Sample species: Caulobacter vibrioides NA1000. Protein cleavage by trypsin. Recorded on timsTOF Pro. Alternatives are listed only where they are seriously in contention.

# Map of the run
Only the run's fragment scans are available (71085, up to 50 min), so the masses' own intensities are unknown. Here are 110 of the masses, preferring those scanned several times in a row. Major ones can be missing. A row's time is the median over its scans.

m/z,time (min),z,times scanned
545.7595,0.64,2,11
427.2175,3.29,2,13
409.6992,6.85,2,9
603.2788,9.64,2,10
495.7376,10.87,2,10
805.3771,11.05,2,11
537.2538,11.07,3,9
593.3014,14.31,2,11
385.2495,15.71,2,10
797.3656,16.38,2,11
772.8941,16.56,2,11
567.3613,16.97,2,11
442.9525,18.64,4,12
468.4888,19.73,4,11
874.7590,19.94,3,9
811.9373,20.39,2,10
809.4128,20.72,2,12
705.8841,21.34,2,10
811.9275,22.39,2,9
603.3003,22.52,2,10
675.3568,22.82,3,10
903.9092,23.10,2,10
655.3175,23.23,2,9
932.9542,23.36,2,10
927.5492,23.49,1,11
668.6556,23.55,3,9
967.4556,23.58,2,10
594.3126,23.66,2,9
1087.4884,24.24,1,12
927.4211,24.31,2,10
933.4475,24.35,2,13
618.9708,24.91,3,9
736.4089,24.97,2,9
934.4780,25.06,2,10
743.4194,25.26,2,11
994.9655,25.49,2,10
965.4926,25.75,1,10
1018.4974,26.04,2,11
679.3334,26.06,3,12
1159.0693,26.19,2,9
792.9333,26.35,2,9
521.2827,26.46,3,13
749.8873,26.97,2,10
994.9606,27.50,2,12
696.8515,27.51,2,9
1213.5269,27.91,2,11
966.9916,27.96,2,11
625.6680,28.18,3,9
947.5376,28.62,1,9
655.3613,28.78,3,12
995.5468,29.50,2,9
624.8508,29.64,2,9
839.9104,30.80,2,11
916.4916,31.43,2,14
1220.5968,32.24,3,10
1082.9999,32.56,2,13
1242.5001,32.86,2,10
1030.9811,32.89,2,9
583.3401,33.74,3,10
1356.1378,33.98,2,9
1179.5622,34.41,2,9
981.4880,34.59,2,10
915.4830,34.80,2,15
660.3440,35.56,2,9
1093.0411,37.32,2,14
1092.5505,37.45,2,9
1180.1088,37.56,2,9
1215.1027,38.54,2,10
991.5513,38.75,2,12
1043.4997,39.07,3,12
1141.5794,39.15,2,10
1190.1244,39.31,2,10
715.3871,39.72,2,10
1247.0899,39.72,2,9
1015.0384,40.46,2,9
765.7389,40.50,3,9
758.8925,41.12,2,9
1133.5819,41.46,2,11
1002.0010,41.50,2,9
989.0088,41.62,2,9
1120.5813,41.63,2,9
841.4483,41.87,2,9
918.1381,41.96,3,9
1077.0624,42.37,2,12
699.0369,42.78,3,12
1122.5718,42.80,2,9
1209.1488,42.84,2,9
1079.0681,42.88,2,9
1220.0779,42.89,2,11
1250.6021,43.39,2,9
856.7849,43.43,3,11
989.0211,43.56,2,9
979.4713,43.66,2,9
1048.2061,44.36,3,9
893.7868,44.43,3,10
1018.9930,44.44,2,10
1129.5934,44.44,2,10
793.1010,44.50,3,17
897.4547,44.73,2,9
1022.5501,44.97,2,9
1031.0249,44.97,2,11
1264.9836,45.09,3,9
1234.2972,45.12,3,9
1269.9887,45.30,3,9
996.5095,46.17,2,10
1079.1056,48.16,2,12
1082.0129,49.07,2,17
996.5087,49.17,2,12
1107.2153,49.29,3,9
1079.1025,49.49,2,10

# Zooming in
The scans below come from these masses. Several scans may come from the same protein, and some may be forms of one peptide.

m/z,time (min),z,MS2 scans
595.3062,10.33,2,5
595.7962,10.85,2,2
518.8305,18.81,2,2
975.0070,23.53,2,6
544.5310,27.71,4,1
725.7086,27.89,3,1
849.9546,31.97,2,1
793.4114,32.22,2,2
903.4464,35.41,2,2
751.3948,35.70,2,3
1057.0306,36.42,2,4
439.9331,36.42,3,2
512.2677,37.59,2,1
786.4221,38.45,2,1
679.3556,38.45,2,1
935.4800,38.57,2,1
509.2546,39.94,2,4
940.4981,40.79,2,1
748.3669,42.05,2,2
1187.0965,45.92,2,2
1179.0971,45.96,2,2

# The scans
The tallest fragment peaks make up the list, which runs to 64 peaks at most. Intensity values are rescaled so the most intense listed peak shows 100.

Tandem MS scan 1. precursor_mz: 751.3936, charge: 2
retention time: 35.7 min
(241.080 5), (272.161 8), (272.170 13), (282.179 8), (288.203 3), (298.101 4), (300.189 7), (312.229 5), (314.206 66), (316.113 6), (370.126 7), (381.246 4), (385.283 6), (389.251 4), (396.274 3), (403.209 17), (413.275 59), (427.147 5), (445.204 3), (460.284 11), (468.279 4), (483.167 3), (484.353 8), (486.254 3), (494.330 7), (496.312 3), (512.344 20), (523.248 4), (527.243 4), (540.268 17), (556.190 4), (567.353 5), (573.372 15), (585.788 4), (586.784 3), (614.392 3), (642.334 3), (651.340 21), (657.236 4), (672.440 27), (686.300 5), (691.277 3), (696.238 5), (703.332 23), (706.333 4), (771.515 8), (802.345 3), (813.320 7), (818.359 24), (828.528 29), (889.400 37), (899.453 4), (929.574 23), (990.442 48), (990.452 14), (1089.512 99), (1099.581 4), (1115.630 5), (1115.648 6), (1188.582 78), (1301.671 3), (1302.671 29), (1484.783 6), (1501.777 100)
Annotated peaks:
y2 272.170
y3 403.209
y4 540.268
y5 703.332
y6 818.359
y7 889.400
y7++ 445.204
y8 990.442
y9 1089.512
y10 1188.582
y11 1301.671
y11++ 651.340
b3 314.206
b4 413.275
b5 512.344
b10 1099.581
y4-NH3 523.248
y5-NH3 686.300
y10-H2O++ 585.788
y11-H2O++ 642.334
b5-H2O 494.330
a4 385.283
prec 1501.777
VTA internal 272.161
VVT-H2O internal 282.179
VVT internal 300.189
IVV internal 312.229
Likeliest peptide: SLIVVTADYHMPR
P(correct): 99%

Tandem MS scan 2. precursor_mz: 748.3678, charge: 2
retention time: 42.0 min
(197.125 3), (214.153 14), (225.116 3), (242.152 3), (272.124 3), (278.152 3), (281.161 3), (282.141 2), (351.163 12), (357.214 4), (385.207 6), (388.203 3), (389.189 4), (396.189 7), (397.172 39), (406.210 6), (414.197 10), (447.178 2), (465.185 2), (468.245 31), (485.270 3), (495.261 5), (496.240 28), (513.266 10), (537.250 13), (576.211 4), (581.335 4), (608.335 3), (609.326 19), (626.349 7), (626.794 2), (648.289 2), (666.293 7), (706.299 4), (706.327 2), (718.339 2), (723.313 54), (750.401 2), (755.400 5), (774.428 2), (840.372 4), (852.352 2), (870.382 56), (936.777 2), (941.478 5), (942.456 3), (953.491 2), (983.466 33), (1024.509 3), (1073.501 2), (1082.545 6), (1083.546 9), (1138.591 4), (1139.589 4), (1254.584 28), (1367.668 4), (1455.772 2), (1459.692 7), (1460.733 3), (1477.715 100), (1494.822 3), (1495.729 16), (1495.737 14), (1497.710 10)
Annotated peaks:
y2 278.152
y3 406.210
y4 537.250
y5 666.293
y6 723.313
y7 870.382
y8 983.466
y11 1254.584
y12 1367.668
b2 242.152
b4 414.197
b5 513.266
b6 626.349
y3-H2O 388.203
y5-H2O 648.289
b3-H2O 281.161
b3-NH3 282.141
b4-H2O 396.189
b4-NH3 397.172
b5-NH3 496.240
b6-H2O 608.335
b6-NH3 609.326
b7-H2O 755.400
b9-H2O 941.478
b9-NH3 942.456
b10-NH3 1073.501
a2 214.153
a5 485.270
prec 1495.729
GDV internal 272.124
IGDV internal 385.207
Likeliest peptide: QIGDVLFGEMQMK
P(correct): 99%

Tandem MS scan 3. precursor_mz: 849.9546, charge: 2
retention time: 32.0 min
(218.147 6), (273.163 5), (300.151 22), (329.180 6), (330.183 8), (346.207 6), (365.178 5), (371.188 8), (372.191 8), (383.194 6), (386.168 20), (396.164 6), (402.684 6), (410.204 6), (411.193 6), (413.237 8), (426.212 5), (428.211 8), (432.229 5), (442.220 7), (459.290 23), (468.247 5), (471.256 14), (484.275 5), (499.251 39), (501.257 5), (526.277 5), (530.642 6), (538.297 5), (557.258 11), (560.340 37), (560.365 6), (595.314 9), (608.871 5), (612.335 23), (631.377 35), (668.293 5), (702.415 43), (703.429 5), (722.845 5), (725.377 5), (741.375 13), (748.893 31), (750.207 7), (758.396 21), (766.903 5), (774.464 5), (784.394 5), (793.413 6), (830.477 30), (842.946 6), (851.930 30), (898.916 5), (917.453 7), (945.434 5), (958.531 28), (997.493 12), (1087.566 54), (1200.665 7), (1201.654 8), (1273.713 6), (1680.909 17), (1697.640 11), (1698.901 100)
Annotated peaks:
y2 218.147
y3 346.207
y4 459.290
y5 560.340
y6 631.377
y7 702.415
y8 830.477
y9 958.531
y10 1087.566
y11 1200.665
y15++ 793.413
b4 428.211
b5 499.251
b6 612.335
b7 741.375
b9 997.493
y3-NH3 329.180
y9-NH3++ 471.256
y14-H2O++ 748.893
b4-H2O 410.204
b4-NH3 411.193
b6-NH3 595.314
prec 1698.901
EQQ internal 386.168
Likeliest peptide: IAQDALEQQAATLQAK
P(correct): 99%

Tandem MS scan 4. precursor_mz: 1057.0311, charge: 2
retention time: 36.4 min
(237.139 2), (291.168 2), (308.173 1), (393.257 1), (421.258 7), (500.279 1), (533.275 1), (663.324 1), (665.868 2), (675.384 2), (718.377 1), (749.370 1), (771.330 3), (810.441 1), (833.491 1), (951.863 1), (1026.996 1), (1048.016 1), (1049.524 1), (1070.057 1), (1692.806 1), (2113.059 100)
Annotated peaks:
y16 1692.806
b2 237.139
b3 308.173
b4 421.258
b7 718.377
prec-H2O++ 1048.016
prec 2113.059
Likeliest peptide: HVALPEATAYAAEDADVTLR
P(correct): 60%

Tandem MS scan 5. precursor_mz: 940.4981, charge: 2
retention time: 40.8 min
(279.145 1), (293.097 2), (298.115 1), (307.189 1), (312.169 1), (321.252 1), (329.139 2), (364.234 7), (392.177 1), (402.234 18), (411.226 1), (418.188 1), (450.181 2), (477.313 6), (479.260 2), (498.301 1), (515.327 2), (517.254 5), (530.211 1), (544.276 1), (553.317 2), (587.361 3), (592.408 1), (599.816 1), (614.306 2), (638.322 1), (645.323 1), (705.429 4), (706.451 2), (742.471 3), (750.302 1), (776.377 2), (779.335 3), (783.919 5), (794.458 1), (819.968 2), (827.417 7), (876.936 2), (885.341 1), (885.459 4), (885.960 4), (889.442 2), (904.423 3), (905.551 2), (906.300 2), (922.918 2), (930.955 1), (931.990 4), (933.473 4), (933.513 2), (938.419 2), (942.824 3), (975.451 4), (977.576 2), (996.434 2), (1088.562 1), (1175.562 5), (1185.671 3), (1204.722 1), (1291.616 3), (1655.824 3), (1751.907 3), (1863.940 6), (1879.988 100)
Annotated peaks:
y4 402.234
y5 517.254
y8 904.423
y9 975.451
y11 1175.562
y15++ 827.417
b3 364.234
b4 477.313
b6 705.429
b8 905.551
prec-NH3++ 931.990
prec 1879.988
HLLD internal 479.260
Likeliest peptide: LLHLLDSLAQVC(cam)DPGTK
P(correct): 99%

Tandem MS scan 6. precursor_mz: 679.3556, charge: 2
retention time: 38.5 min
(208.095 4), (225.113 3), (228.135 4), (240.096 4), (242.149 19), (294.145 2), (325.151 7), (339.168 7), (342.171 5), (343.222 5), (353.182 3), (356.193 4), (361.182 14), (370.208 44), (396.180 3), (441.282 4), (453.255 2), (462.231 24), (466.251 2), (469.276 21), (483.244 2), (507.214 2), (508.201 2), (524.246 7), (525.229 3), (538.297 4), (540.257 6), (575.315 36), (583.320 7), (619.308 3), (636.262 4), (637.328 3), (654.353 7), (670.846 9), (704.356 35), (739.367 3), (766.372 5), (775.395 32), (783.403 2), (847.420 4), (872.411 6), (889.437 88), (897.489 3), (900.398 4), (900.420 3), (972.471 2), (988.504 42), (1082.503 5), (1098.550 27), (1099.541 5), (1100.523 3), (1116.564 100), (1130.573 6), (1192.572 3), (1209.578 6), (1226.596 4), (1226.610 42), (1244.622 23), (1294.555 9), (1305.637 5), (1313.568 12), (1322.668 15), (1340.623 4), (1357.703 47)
Annotated peaks:
y3 361.182
y4 462.231
y5 575.315
y6 704.356
y7 775.395
y8 889.437
y9 988.504
y10 1116.564
y11 1244.622
b2 242.149
b3 370.208
b4 469.276
b5 583.320
b6 654.353
b7 783.403
y8-NH3 872.411
y10-H2O 1098.550
y10-NH3 1099.541
y11-H2O 1226.610
b3-NH3 353.182
b6-NH3 637.328
b7-NH3 766.372
a4 441.282
prec-NH3++ 670.846
prec 1357.703
QV internal 228.135
QQV internal 356.193
Likeliest peptide: IQQVNAELTGER
P(correct): 99%

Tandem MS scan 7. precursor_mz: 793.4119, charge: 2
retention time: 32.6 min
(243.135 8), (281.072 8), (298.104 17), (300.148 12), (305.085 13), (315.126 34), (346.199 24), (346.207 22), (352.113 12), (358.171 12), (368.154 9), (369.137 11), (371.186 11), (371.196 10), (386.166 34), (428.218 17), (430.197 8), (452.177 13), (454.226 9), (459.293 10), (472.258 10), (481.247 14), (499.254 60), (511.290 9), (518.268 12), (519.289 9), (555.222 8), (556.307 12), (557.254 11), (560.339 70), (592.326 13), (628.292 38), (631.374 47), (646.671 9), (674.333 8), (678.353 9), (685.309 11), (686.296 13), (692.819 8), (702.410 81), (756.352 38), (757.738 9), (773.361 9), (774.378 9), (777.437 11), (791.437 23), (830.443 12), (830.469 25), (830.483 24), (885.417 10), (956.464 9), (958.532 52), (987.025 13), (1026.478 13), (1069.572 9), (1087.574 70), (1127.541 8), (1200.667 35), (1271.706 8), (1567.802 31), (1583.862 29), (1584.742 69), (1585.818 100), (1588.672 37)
Compared with scan 3, this peptide measures about 113.09 Da lighter. Shared peaks include scan 3's y4, y5, y6, y7, y8, y9, y10 and y11. Shifted by that mass: scan 3's b4 to 315.126 (b3 here), b5 to 386.166 (b4 here), b6 to 499.254 (b5 here), b7 to 628.292 (b6 here).
Annotated peaks:
y3 346.207
y4 459.293
y5 560.339
y6 631.374
y7 702.410
y8 830.469
y9 958.532
y10 1087.574
y11 1200.667
y12 1271.706
b3 315.126
b4 386.166
b5 499.254
b6 628.292
b7 756.352
b10 1026.478
b11 1127.541
y10-H2O 1069.572
y11-NH3++ 592.326
b3-NH3 298.104
b4-H2O 368.154
b4-NH3 369.137
b5-H2O 481.247
a4 358.171
prec 1585.818
LE internal 243.135
Likeliest peptide: AQDALEQQAATLQAK
P(correct): 99%

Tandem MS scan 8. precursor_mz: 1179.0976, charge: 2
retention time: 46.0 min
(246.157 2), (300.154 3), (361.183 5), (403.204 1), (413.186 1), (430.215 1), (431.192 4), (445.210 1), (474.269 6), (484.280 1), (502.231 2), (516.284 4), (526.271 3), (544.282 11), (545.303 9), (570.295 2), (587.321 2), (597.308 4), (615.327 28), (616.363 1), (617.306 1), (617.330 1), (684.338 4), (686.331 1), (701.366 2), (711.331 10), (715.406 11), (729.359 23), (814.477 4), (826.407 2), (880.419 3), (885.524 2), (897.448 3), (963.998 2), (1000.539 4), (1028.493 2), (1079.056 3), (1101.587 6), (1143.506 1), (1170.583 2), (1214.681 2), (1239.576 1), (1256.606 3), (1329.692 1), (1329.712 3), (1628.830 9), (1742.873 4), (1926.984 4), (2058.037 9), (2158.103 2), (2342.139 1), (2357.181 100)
Annotated peaks:
y2 246.157
y3 361.183
y4 474.269
y5 545.303
y7 715.406
y8 814.477
y9 885.524
y10 1000.539
y11 1101.587
y12 1214.681
y13 1329.692
y16 1628.830
y17 1742.873
y19 1926.984
y19++ 963.998
y20 2058.037
y21++ 1079.056
b3 300.154
b4 431.192
b5 544.282
b6 615.327
b7 729.359
b8 826.407
b9 897.448
b10 1028.493
b11 1143.506
b12 1256.606
b4-H2O 413.186
b5-H2O 526.271
b6-H2O 597.308
b9-NH3 880.419
b12-NH3 1239.576
a4 403.204
a5 516.284
a6 587.321
a7 701.366
prec-NH3++ 1170.583
prec 2357.181
Likeliest peptide: EAVMLANPAMDITDAVVAALDAR
P(correct): 99%

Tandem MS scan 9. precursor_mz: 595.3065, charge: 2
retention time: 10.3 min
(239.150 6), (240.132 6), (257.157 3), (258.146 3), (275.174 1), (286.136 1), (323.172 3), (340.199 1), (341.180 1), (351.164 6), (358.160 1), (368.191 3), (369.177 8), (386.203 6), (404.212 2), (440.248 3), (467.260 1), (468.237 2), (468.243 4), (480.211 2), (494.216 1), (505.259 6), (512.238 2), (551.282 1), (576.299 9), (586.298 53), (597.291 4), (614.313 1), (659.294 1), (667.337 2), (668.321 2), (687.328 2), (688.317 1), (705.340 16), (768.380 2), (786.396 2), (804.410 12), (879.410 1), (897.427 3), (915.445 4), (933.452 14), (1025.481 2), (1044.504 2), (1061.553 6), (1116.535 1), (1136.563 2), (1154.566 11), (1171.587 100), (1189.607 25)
Annotated peaks:
y2 275.174
y3 404.212
y4 505.259
y5 576.299
y6 705.340
y7 804.410
y8 933.452
y9 1061.553
b2 257.157
b3 386.203
b5 614.313
b7 786.396
b8 915.445
y2-NH3 258.146
y6-H2O 687.328
y6-NH3 688.317
y9-NH3 1044.504
b2-H2O 239.150
b2-NH3 240.132
b3-H2O 368.191
b3-NH3 369.177
b4-H2O 467.260
b4-NH3 468.243
b5-NH3 597.291
b6-H2O 667.337
b6-NH3 668.321
b7-H2O 768.380
b8-H2O 897.427
b9-H2O 1025.481
prec-H2O++ 586.298
prec 1189.607
EVE internal 358.160
Likeliest peptide: QKEVEATEQK
P(correct): 99%

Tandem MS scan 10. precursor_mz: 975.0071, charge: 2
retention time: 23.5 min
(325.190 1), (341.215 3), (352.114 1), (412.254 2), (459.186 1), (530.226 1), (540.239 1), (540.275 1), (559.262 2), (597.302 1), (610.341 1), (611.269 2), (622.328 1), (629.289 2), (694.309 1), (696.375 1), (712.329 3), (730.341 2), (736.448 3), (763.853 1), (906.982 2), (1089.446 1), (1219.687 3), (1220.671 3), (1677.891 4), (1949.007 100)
Annotated peaks:
y3 341.215
y4 412.254
y7 736.448
y12 1219.687
y12++ 610.341
y14++ 696.375
y18 1677.891
b8 629.289
b9 730.341
b7-H2O 540.239
b8-H2O 611.269
b9-H2O 712.329
prec 1949.007
Likeliest peptide: VGDGSAAATPGTLDRPAAPPK
P(correct): 90%

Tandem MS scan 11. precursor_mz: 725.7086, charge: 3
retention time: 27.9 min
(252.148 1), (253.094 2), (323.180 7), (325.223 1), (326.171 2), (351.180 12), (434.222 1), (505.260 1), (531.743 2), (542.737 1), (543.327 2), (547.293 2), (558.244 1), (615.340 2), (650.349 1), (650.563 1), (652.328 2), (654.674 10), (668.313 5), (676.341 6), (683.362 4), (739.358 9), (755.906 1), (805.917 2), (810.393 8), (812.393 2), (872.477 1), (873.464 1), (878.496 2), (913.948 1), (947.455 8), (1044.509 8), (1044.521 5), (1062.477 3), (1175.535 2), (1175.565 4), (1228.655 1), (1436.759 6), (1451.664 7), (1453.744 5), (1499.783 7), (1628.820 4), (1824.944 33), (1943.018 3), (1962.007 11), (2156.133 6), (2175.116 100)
Annotated peaks:
y3 434.222
y4 505.260
y5 668.313
y6 739.358
y7 810.393
y8 947.455
y9 1062.477
y9++ 531.743
y10 1175.565
y11++ 652.328
y13 1499.783
y14 1628.820
y16 1824.944
y17 1962.007
y17+++ 654.674
b4 351.180
b6 547.293
b7 676.341
b9 872.477
b12 1228.655
b13++ 683.362
b14 1436.759
y14-H2O++ 805.917
prec 2175.116
DH internal 253.094
PVK internal 325.223
PVE internal 326.171
Likeliest peptide: AAAHPVEPVKIDHAAYAC(cam)VR
P(correct): 99%

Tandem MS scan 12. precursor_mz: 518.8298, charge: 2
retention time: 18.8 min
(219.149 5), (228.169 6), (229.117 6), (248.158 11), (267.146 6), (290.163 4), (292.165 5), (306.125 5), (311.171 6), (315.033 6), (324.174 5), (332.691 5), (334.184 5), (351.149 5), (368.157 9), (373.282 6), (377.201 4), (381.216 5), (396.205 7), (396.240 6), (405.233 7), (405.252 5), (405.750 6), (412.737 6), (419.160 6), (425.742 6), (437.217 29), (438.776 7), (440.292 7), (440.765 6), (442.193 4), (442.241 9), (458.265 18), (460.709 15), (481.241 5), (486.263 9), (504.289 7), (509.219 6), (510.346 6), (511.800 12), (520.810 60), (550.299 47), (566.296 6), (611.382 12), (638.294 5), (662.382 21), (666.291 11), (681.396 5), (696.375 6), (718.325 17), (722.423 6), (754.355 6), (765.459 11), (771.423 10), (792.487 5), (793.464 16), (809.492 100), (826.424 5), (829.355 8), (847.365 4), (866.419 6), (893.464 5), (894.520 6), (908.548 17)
Annotated peaks:
y3 373.282
y4 510.346
y5 611.382
y7 809.492
y7++ 405.252
y8 908.548
b2 228.169
b6++ 332.691
y7-H2O++ 396.240
b6-NH3++ 324.174
PTTH internal 437.217
PTTHI internal 550.299
y7++ isotope 405.750
Likeliest peptide: KVPTTHILK
P(correct): 95%

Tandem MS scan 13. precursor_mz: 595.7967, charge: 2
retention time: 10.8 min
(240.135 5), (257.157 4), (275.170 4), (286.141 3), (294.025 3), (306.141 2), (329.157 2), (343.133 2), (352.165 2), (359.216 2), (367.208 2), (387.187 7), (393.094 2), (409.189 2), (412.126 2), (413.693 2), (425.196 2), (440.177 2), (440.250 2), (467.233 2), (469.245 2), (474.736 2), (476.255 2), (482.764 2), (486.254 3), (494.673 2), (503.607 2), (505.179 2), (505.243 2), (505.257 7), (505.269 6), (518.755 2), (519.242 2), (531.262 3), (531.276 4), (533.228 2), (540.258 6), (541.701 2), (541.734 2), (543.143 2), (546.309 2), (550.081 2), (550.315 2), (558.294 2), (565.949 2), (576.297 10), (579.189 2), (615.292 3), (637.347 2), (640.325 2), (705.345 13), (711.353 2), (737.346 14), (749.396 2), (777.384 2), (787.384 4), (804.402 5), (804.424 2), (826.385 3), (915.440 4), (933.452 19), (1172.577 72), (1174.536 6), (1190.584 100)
Against scan 9, the neutral mass is about 0.98 Da heavier. The peaks in common include that scan's y2, y4, y5, y6, y7 and y8. Moved by the same mass: that scan's b3 to 387.187, b5 to 615.292, b7 to 787.384.
Annotated peaks:
y2 275.170
y4 505.257
y5 576.297
y6 705.345
y7 804.402
y8 933.452
y8++ 467.233
y9++ 531.276
b3 387.187
b4 486.254
b5 615.292
b7 787.384
y5-H2O 558.294
y8-H2O 915.440
b2-H2O 240.135
prec 1190.584
Likeliest peptide: Q(deam)KEVEATEQK
P(correct): 99%

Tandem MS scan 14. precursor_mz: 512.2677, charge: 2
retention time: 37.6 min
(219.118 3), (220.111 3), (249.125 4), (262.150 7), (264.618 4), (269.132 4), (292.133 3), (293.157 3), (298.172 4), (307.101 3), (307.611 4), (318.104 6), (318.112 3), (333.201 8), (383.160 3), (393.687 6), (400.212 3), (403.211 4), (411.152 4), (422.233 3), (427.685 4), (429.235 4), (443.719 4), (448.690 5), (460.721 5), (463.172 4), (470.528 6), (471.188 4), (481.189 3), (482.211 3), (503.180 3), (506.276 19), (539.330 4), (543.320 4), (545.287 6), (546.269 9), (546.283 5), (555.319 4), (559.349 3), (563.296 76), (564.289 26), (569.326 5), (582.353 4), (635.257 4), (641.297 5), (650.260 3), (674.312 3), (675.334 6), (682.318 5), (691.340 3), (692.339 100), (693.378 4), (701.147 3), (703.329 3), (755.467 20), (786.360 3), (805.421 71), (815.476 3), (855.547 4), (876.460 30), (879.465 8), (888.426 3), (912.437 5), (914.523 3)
Annotated peaks:
y4 506.276
y5 563.296
y6 692.339
y8 876.460
y5-NH3 546.269
Likeliest peptide: FIAEGAIM(ox)R
P(correct): 55%
Alternative assignments: FAIEGAIM(ox)R 20%
These differ by one swap of neighbours.

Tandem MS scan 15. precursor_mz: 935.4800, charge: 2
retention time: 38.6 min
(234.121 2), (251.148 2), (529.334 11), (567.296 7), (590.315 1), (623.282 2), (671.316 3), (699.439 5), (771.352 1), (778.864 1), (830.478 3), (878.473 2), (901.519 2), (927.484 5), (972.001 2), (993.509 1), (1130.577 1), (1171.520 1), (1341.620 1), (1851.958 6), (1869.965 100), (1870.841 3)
Annotated peaks:
y5 529.334
y7 699.439
y8 830.478
y9 901.519
b2 251.148
b5 623.282
b10 1171.520
b12 1341.620
b12++ 671.316
Likeliest peptide: LHQEDFAQAMGLPATLK
P(correct): 90%

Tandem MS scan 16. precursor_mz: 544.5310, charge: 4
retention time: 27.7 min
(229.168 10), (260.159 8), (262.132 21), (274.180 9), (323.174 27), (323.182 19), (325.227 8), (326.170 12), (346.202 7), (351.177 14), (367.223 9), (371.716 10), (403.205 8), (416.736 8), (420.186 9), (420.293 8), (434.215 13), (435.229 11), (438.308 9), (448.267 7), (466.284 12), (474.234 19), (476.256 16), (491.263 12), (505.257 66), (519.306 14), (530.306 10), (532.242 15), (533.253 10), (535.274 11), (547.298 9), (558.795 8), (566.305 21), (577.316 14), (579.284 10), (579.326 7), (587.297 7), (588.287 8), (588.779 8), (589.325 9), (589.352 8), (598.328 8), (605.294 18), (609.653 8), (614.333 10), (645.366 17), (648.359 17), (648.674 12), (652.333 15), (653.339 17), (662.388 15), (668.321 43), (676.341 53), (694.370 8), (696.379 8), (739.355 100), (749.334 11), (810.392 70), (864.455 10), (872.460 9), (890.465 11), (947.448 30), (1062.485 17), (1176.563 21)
Same neutral mass as scan 11, in a different charge state and at about the same time. Recurring here: scan 11's y3, y4, y5, y6, y7, y8, y9 and y11++.
Annotated peaks:
y3 434.215
y4 505.257
y5 668.321
y6 739.355
y7 810.392
y8 947.448
y8++ 474.234
y9 1062.485
y10++ 588.287
y11++ 652.333
y11+++ 435.229
y15++ 864.455
b4 351.177
b6 547.298
b7 676.341
b9 872.460
y10-H2O++ 579.284
a4 323.182
a6 519.306
PVE internal 326.170
PVKI internal 438.308
Likeliest peptide: AAAHPVEPVKIDHAAYAC(cam)VR
P(correct): 99%

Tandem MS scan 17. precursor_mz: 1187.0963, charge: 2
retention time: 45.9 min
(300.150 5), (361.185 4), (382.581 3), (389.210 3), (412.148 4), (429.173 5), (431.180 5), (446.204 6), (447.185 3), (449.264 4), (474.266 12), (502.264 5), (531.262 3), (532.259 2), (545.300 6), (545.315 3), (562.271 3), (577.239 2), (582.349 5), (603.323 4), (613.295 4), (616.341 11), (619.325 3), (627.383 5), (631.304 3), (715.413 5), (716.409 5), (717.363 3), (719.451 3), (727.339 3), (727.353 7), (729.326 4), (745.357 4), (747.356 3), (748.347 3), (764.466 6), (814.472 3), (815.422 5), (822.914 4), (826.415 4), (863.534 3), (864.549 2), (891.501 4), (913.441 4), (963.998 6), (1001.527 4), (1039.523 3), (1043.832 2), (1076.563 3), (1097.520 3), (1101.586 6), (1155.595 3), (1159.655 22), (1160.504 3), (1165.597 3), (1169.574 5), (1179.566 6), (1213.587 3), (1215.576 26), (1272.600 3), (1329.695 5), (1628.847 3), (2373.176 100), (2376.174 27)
Against scan 8, this peptide measures about 16.00 Da heavier. The peaks in common include scan 8's y4, y5, y7, y8, y11, y13, y16 and y19++. Shifted by that mass: that scan's b4 to 447.185, b7 to 745.357, b9 to 913.441, b12 to 1272.600.
Annotated peaks:
y3 361.185
y4 474.266
y5 545.300
y6 616.341
y7 715.413
y8 814.472
y11 1101.586
y13 1329.695
y16 1628.847
y19++ 963.998
b3 300.150
b4 447.185
b6 631.304
b7 745.357
b9 913.441
b12 1272.600
b4-H2O 429.173
b6-H2O 613.295
b7-H2O 727.339
a7 717.363
prec 2373.176
M(ox)LAN internal 446.204
Likeliest peptide: EAVM(ox)LANPAMDITDAVVAALDAR
P(correct): 95%
Alternative assignments: ESVMLANPAMDITDAVVAALDAR 5%
The fragments do not clearly separate these candidates.

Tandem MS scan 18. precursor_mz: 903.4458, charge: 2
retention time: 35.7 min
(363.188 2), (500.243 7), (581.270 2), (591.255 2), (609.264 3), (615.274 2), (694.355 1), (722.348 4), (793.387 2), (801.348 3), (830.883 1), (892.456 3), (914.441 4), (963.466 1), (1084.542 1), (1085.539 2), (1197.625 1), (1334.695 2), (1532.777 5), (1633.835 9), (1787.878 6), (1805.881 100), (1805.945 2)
Annotated peaks:
y3 363.188
y4 500.243
y5 615.274
y6 801.348
y7 914.441
y9 1084.542
y10 1197.625
y11 1334.695
y13 1532.777
y14 1633.835
b6 609.264
b7 722.348
b8 793.387
b9 892.456
b6-H2O 591.255
a6 581.270
a7 694.355
prec 1805.881
y9 isotope 1085.539
Likeliest peptide: GDTPTHLAVIWDHSEK
P(correct): 99%

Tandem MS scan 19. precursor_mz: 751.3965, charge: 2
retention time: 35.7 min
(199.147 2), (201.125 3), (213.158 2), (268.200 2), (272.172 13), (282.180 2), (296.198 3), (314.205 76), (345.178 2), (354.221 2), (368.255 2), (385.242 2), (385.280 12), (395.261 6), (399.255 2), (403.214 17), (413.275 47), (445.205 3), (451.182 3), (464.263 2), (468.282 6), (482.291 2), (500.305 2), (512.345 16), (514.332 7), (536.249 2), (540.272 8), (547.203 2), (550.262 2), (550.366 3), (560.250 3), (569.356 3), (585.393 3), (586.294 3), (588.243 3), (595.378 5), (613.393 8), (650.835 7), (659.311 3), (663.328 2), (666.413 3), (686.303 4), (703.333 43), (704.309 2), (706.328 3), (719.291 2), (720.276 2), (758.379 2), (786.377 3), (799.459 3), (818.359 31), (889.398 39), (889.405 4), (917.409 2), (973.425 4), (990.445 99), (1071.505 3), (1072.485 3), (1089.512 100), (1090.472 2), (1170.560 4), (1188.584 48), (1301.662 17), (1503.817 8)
Same precursor as scan 1 and at about the same time. The peaks in common include that scan's y5, y6, y7, y7++, y8, y9, y10 and y11.
Annotated peaks:
y2 272.172
y3 403.214
y4 540.272
y5 703.333
y6 818.359
y7 889.398
y7++ 445.205
y8 990.445
y9 1089.512
y10 1188.584
y11 1301.662
b2 201.125
b3 314.205
b4 413.275
b5 512.345
b6 613.393
b8 799.459
y5-NH3 686.303
y8-NH3 973.425
y9-H2O 1071.505
y9-NH3 1072.485
y9-H2O++ 536.249
y10-H2O 1170.560
b3-H2O 296.198
b4-H2O 395.261
b6-H2O 595.378
b7-H2O 666.413
a4 385.280
a6 585.393
IV internal 213.158
TADY internal 451.182
Likeliest peptide: SLIVVTADYHMPR
P(correct): 99%

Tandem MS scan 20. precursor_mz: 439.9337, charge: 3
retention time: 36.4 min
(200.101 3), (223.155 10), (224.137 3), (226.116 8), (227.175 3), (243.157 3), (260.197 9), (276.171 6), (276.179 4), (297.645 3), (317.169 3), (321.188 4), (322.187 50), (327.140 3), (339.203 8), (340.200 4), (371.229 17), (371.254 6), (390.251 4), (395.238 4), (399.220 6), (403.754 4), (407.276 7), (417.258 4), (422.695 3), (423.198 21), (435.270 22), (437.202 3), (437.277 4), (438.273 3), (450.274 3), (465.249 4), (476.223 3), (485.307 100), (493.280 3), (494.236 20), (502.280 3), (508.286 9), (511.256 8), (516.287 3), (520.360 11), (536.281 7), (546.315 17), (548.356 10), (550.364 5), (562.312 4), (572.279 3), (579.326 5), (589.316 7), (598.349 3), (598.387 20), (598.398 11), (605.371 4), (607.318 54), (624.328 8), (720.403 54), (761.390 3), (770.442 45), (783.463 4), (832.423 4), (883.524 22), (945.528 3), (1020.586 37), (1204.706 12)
Annotated peaks:
y2 260.197
y4 485.307
y4++ 243.157
y5 598.387
y7 770.442
y8 883.524
y9 1020.586
y10++ 546.315
y11 1204.706
b2 227.175
b4 435.270
b5 548.356
b6 605.371
b7 720.403
y3-NH3 371.229
y9-NH3++ 502.280
b4-H2O 417.258
a4 407.276
a5 520.360
LAH internal 322.187
IPQ internal 339.203
IGDI internal 399.220
HIGD internal 423.198
Likeliest peptide: LLAHIGDIPQLK
P(correct): 99%

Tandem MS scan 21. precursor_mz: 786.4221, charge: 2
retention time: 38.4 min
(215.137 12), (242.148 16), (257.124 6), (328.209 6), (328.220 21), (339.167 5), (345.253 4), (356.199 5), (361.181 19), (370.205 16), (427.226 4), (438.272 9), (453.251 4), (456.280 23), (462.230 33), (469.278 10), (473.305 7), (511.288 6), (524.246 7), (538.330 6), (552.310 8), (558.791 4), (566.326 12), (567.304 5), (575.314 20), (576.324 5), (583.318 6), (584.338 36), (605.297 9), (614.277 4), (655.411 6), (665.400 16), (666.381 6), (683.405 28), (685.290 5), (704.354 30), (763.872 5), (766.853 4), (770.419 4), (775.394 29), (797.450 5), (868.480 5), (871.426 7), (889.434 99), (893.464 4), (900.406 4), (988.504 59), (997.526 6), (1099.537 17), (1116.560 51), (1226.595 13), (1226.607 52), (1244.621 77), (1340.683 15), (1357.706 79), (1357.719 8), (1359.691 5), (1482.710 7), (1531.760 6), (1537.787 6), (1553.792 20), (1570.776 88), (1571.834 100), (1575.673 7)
Relative to scan 6, this peptide measures about 214.13 Da heavier. Recurring here: scan 6's y4, y5, y6, y7, y8, y9, y10 and y11. Shifted by that mass: that scan's b2 to 456.280 (b4 here), b3 to 584.338 (b5 here), b4 to 683.405 (b6 here), b5 to 797.450 (b7 here), b6 to 868.480 (b8 here).
Annotated peaks:
y3 361.181
y4 462.230
y5 575.314
y6 704.354
y7 775.394
y8 889.434
y9 988.504
y10 1116.560
y10++ 558.791
y11 1244.621
y12 1357.706
b2 215.137
b3 328.220
b4 456.280
b5 584.338
b6 683.405
b7 797.450
b8 868.480
b9 997.526
y8-H2O 871.426
y10-NH3 1099.537
y11-H2O 1226.607
y12-NH3 1340.683
b4-H2O 438.272
b5-H2O 566.326
b5-NH3 567.304
b6-H2O 665.400
b6-NH3 666.381
a6 655.411
prec 1571.834
IQ internal 242.148
QQ internal 257.124
IQQ internal 370.205
IQQV internal 469.278
Likeliest peptide: TIIQQVNAELTGER
P(correct): 99%

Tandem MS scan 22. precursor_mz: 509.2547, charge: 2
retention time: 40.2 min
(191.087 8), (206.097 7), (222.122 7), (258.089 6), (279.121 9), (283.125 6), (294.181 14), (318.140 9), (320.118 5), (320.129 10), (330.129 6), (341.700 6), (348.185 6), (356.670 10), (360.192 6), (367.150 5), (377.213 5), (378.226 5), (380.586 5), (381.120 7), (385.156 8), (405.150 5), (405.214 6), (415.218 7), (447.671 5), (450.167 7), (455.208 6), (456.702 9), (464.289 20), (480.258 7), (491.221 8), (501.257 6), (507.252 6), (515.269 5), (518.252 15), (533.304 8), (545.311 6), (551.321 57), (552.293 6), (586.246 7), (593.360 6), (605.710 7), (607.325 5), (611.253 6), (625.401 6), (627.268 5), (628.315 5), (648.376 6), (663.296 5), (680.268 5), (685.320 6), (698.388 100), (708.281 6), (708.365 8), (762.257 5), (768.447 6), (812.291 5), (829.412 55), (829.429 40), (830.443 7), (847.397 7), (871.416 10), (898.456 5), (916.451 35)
Annotated peaks:
y2 294.181
y4 464.289
y5 551.321
y6 698.388
y7 829.429
y7++ 415.218
y8 916.451
b3 320.129
b6 611.253
b8 871.416
y5-H2O 533.304
y8-H2O 898.456
FSGL internal 405.214
Likeliest peptide: TSMFSGLFK
P(correct): 99%

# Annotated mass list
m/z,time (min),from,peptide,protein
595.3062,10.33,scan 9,QKEVEATEQK,OmpH-like outer membrane protein (A0A0H3C992)
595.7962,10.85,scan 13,Q(deam)KEVEATEQK,OmpH-like outer membrane protein (A0A0H3C992)
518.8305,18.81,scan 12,KVPTTHILK,HipA-related phosphatidylinositol 3/4-kinase (A0A0H3CA27)
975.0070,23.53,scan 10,VGDGSAAATPGTLDRPAAPPK,polA
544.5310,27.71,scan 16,AAAHPVEPVKIDHAAYAC(cam)VR,polA
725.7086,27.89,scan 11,AAAHPVEPVKIDHAAYAC(cam)VR,polA
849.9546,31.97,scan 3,IAQDALEQQAATLQAK,OmpH-like outer membrane protein (A0A0H3C992)
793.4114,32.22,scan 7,AQDALEQQAATLQAK,OmpH-like outer membrane protein (A0A0H3C992)
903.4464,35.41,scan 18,GDTPTHLAVIWDHSEK,polA
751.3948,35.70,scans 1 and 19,SLIVVTADYHMPR,YdcF-like family protein (A0A0H3C9H1)
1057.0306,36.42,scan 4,HVALPEATAYAAEDADVTLR (uncertain),"polA, if the peptide is right"
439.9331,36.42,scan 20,LLAHIGDIPQLK,polA
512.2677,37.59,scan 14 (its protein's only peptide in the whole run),FIAEGAIM(ox)R (uncertain),"Iron-containing redox enzyme family protein (A0A258D4A3), if the peptide is right (rests on one peptide)"
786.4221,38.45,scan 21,TIIQQVNAELTGER,OmpH-like outer membrane protein (A0A0H3C992)
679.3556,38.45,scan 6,IQQVNAELTGER,OmpH-like outer membrane protein (A0A0H3C992)
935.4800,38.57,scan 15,LHQEDFAQAMGLPATLK,HipA-related phosphatidylinositol 3/4-kinase (A0A0H3CA27)
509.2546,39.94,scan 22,TSMFSGLFK,cpaE
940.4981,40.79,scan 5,LLHLLDSLAQVC(cam)DPGTK,cpaE
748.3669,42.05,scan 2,QIGDVLFGEMQMK,polA
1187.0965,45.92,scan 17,EAVM(ox)LANPAMDITDAVVAALDAR,OmpH-like outer membrane protein (A0A0H3C992)
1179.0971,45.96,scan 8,EAVMLANPAMDITDAVVAALDAR,OmpH-like outer membrane protein (A0A0H3C992)

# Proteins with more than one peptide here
- Scans 2, 10, 11, 16, 18 and 20: 5 peptides of DNA polymerase I (polA, A0A0H3CCK5). These scans cover residues 71-86, 304-324, 339-358, 616-628 and 744-755 of its 963 residues. Scan 4 may belong here too.
- Scans 3, 6, 7, 8, 9, 13, 17 and 21: 6 peptides of OmpH-like outer membrane protein (CCNA_01991, A0A0H3C992). These scans cover residues 69-82, 99-114, 126-135 and 164-186 of its 212 residues.
- Scans 5 and 22: 2 peptides of Pilus assembly ATPase CpaE (cpaE, A0A0H3CAK9). These scans cover residues 190-206 and 507-515 of its 517 residues.
- Scans 12 and 15: 2 peptides of HipA-related phosphatidylinositol 3/4-kinase (CCNA_02821, A0A0H3CA27). These scans cover residues 179-187 and 245-261 of its 444 residues.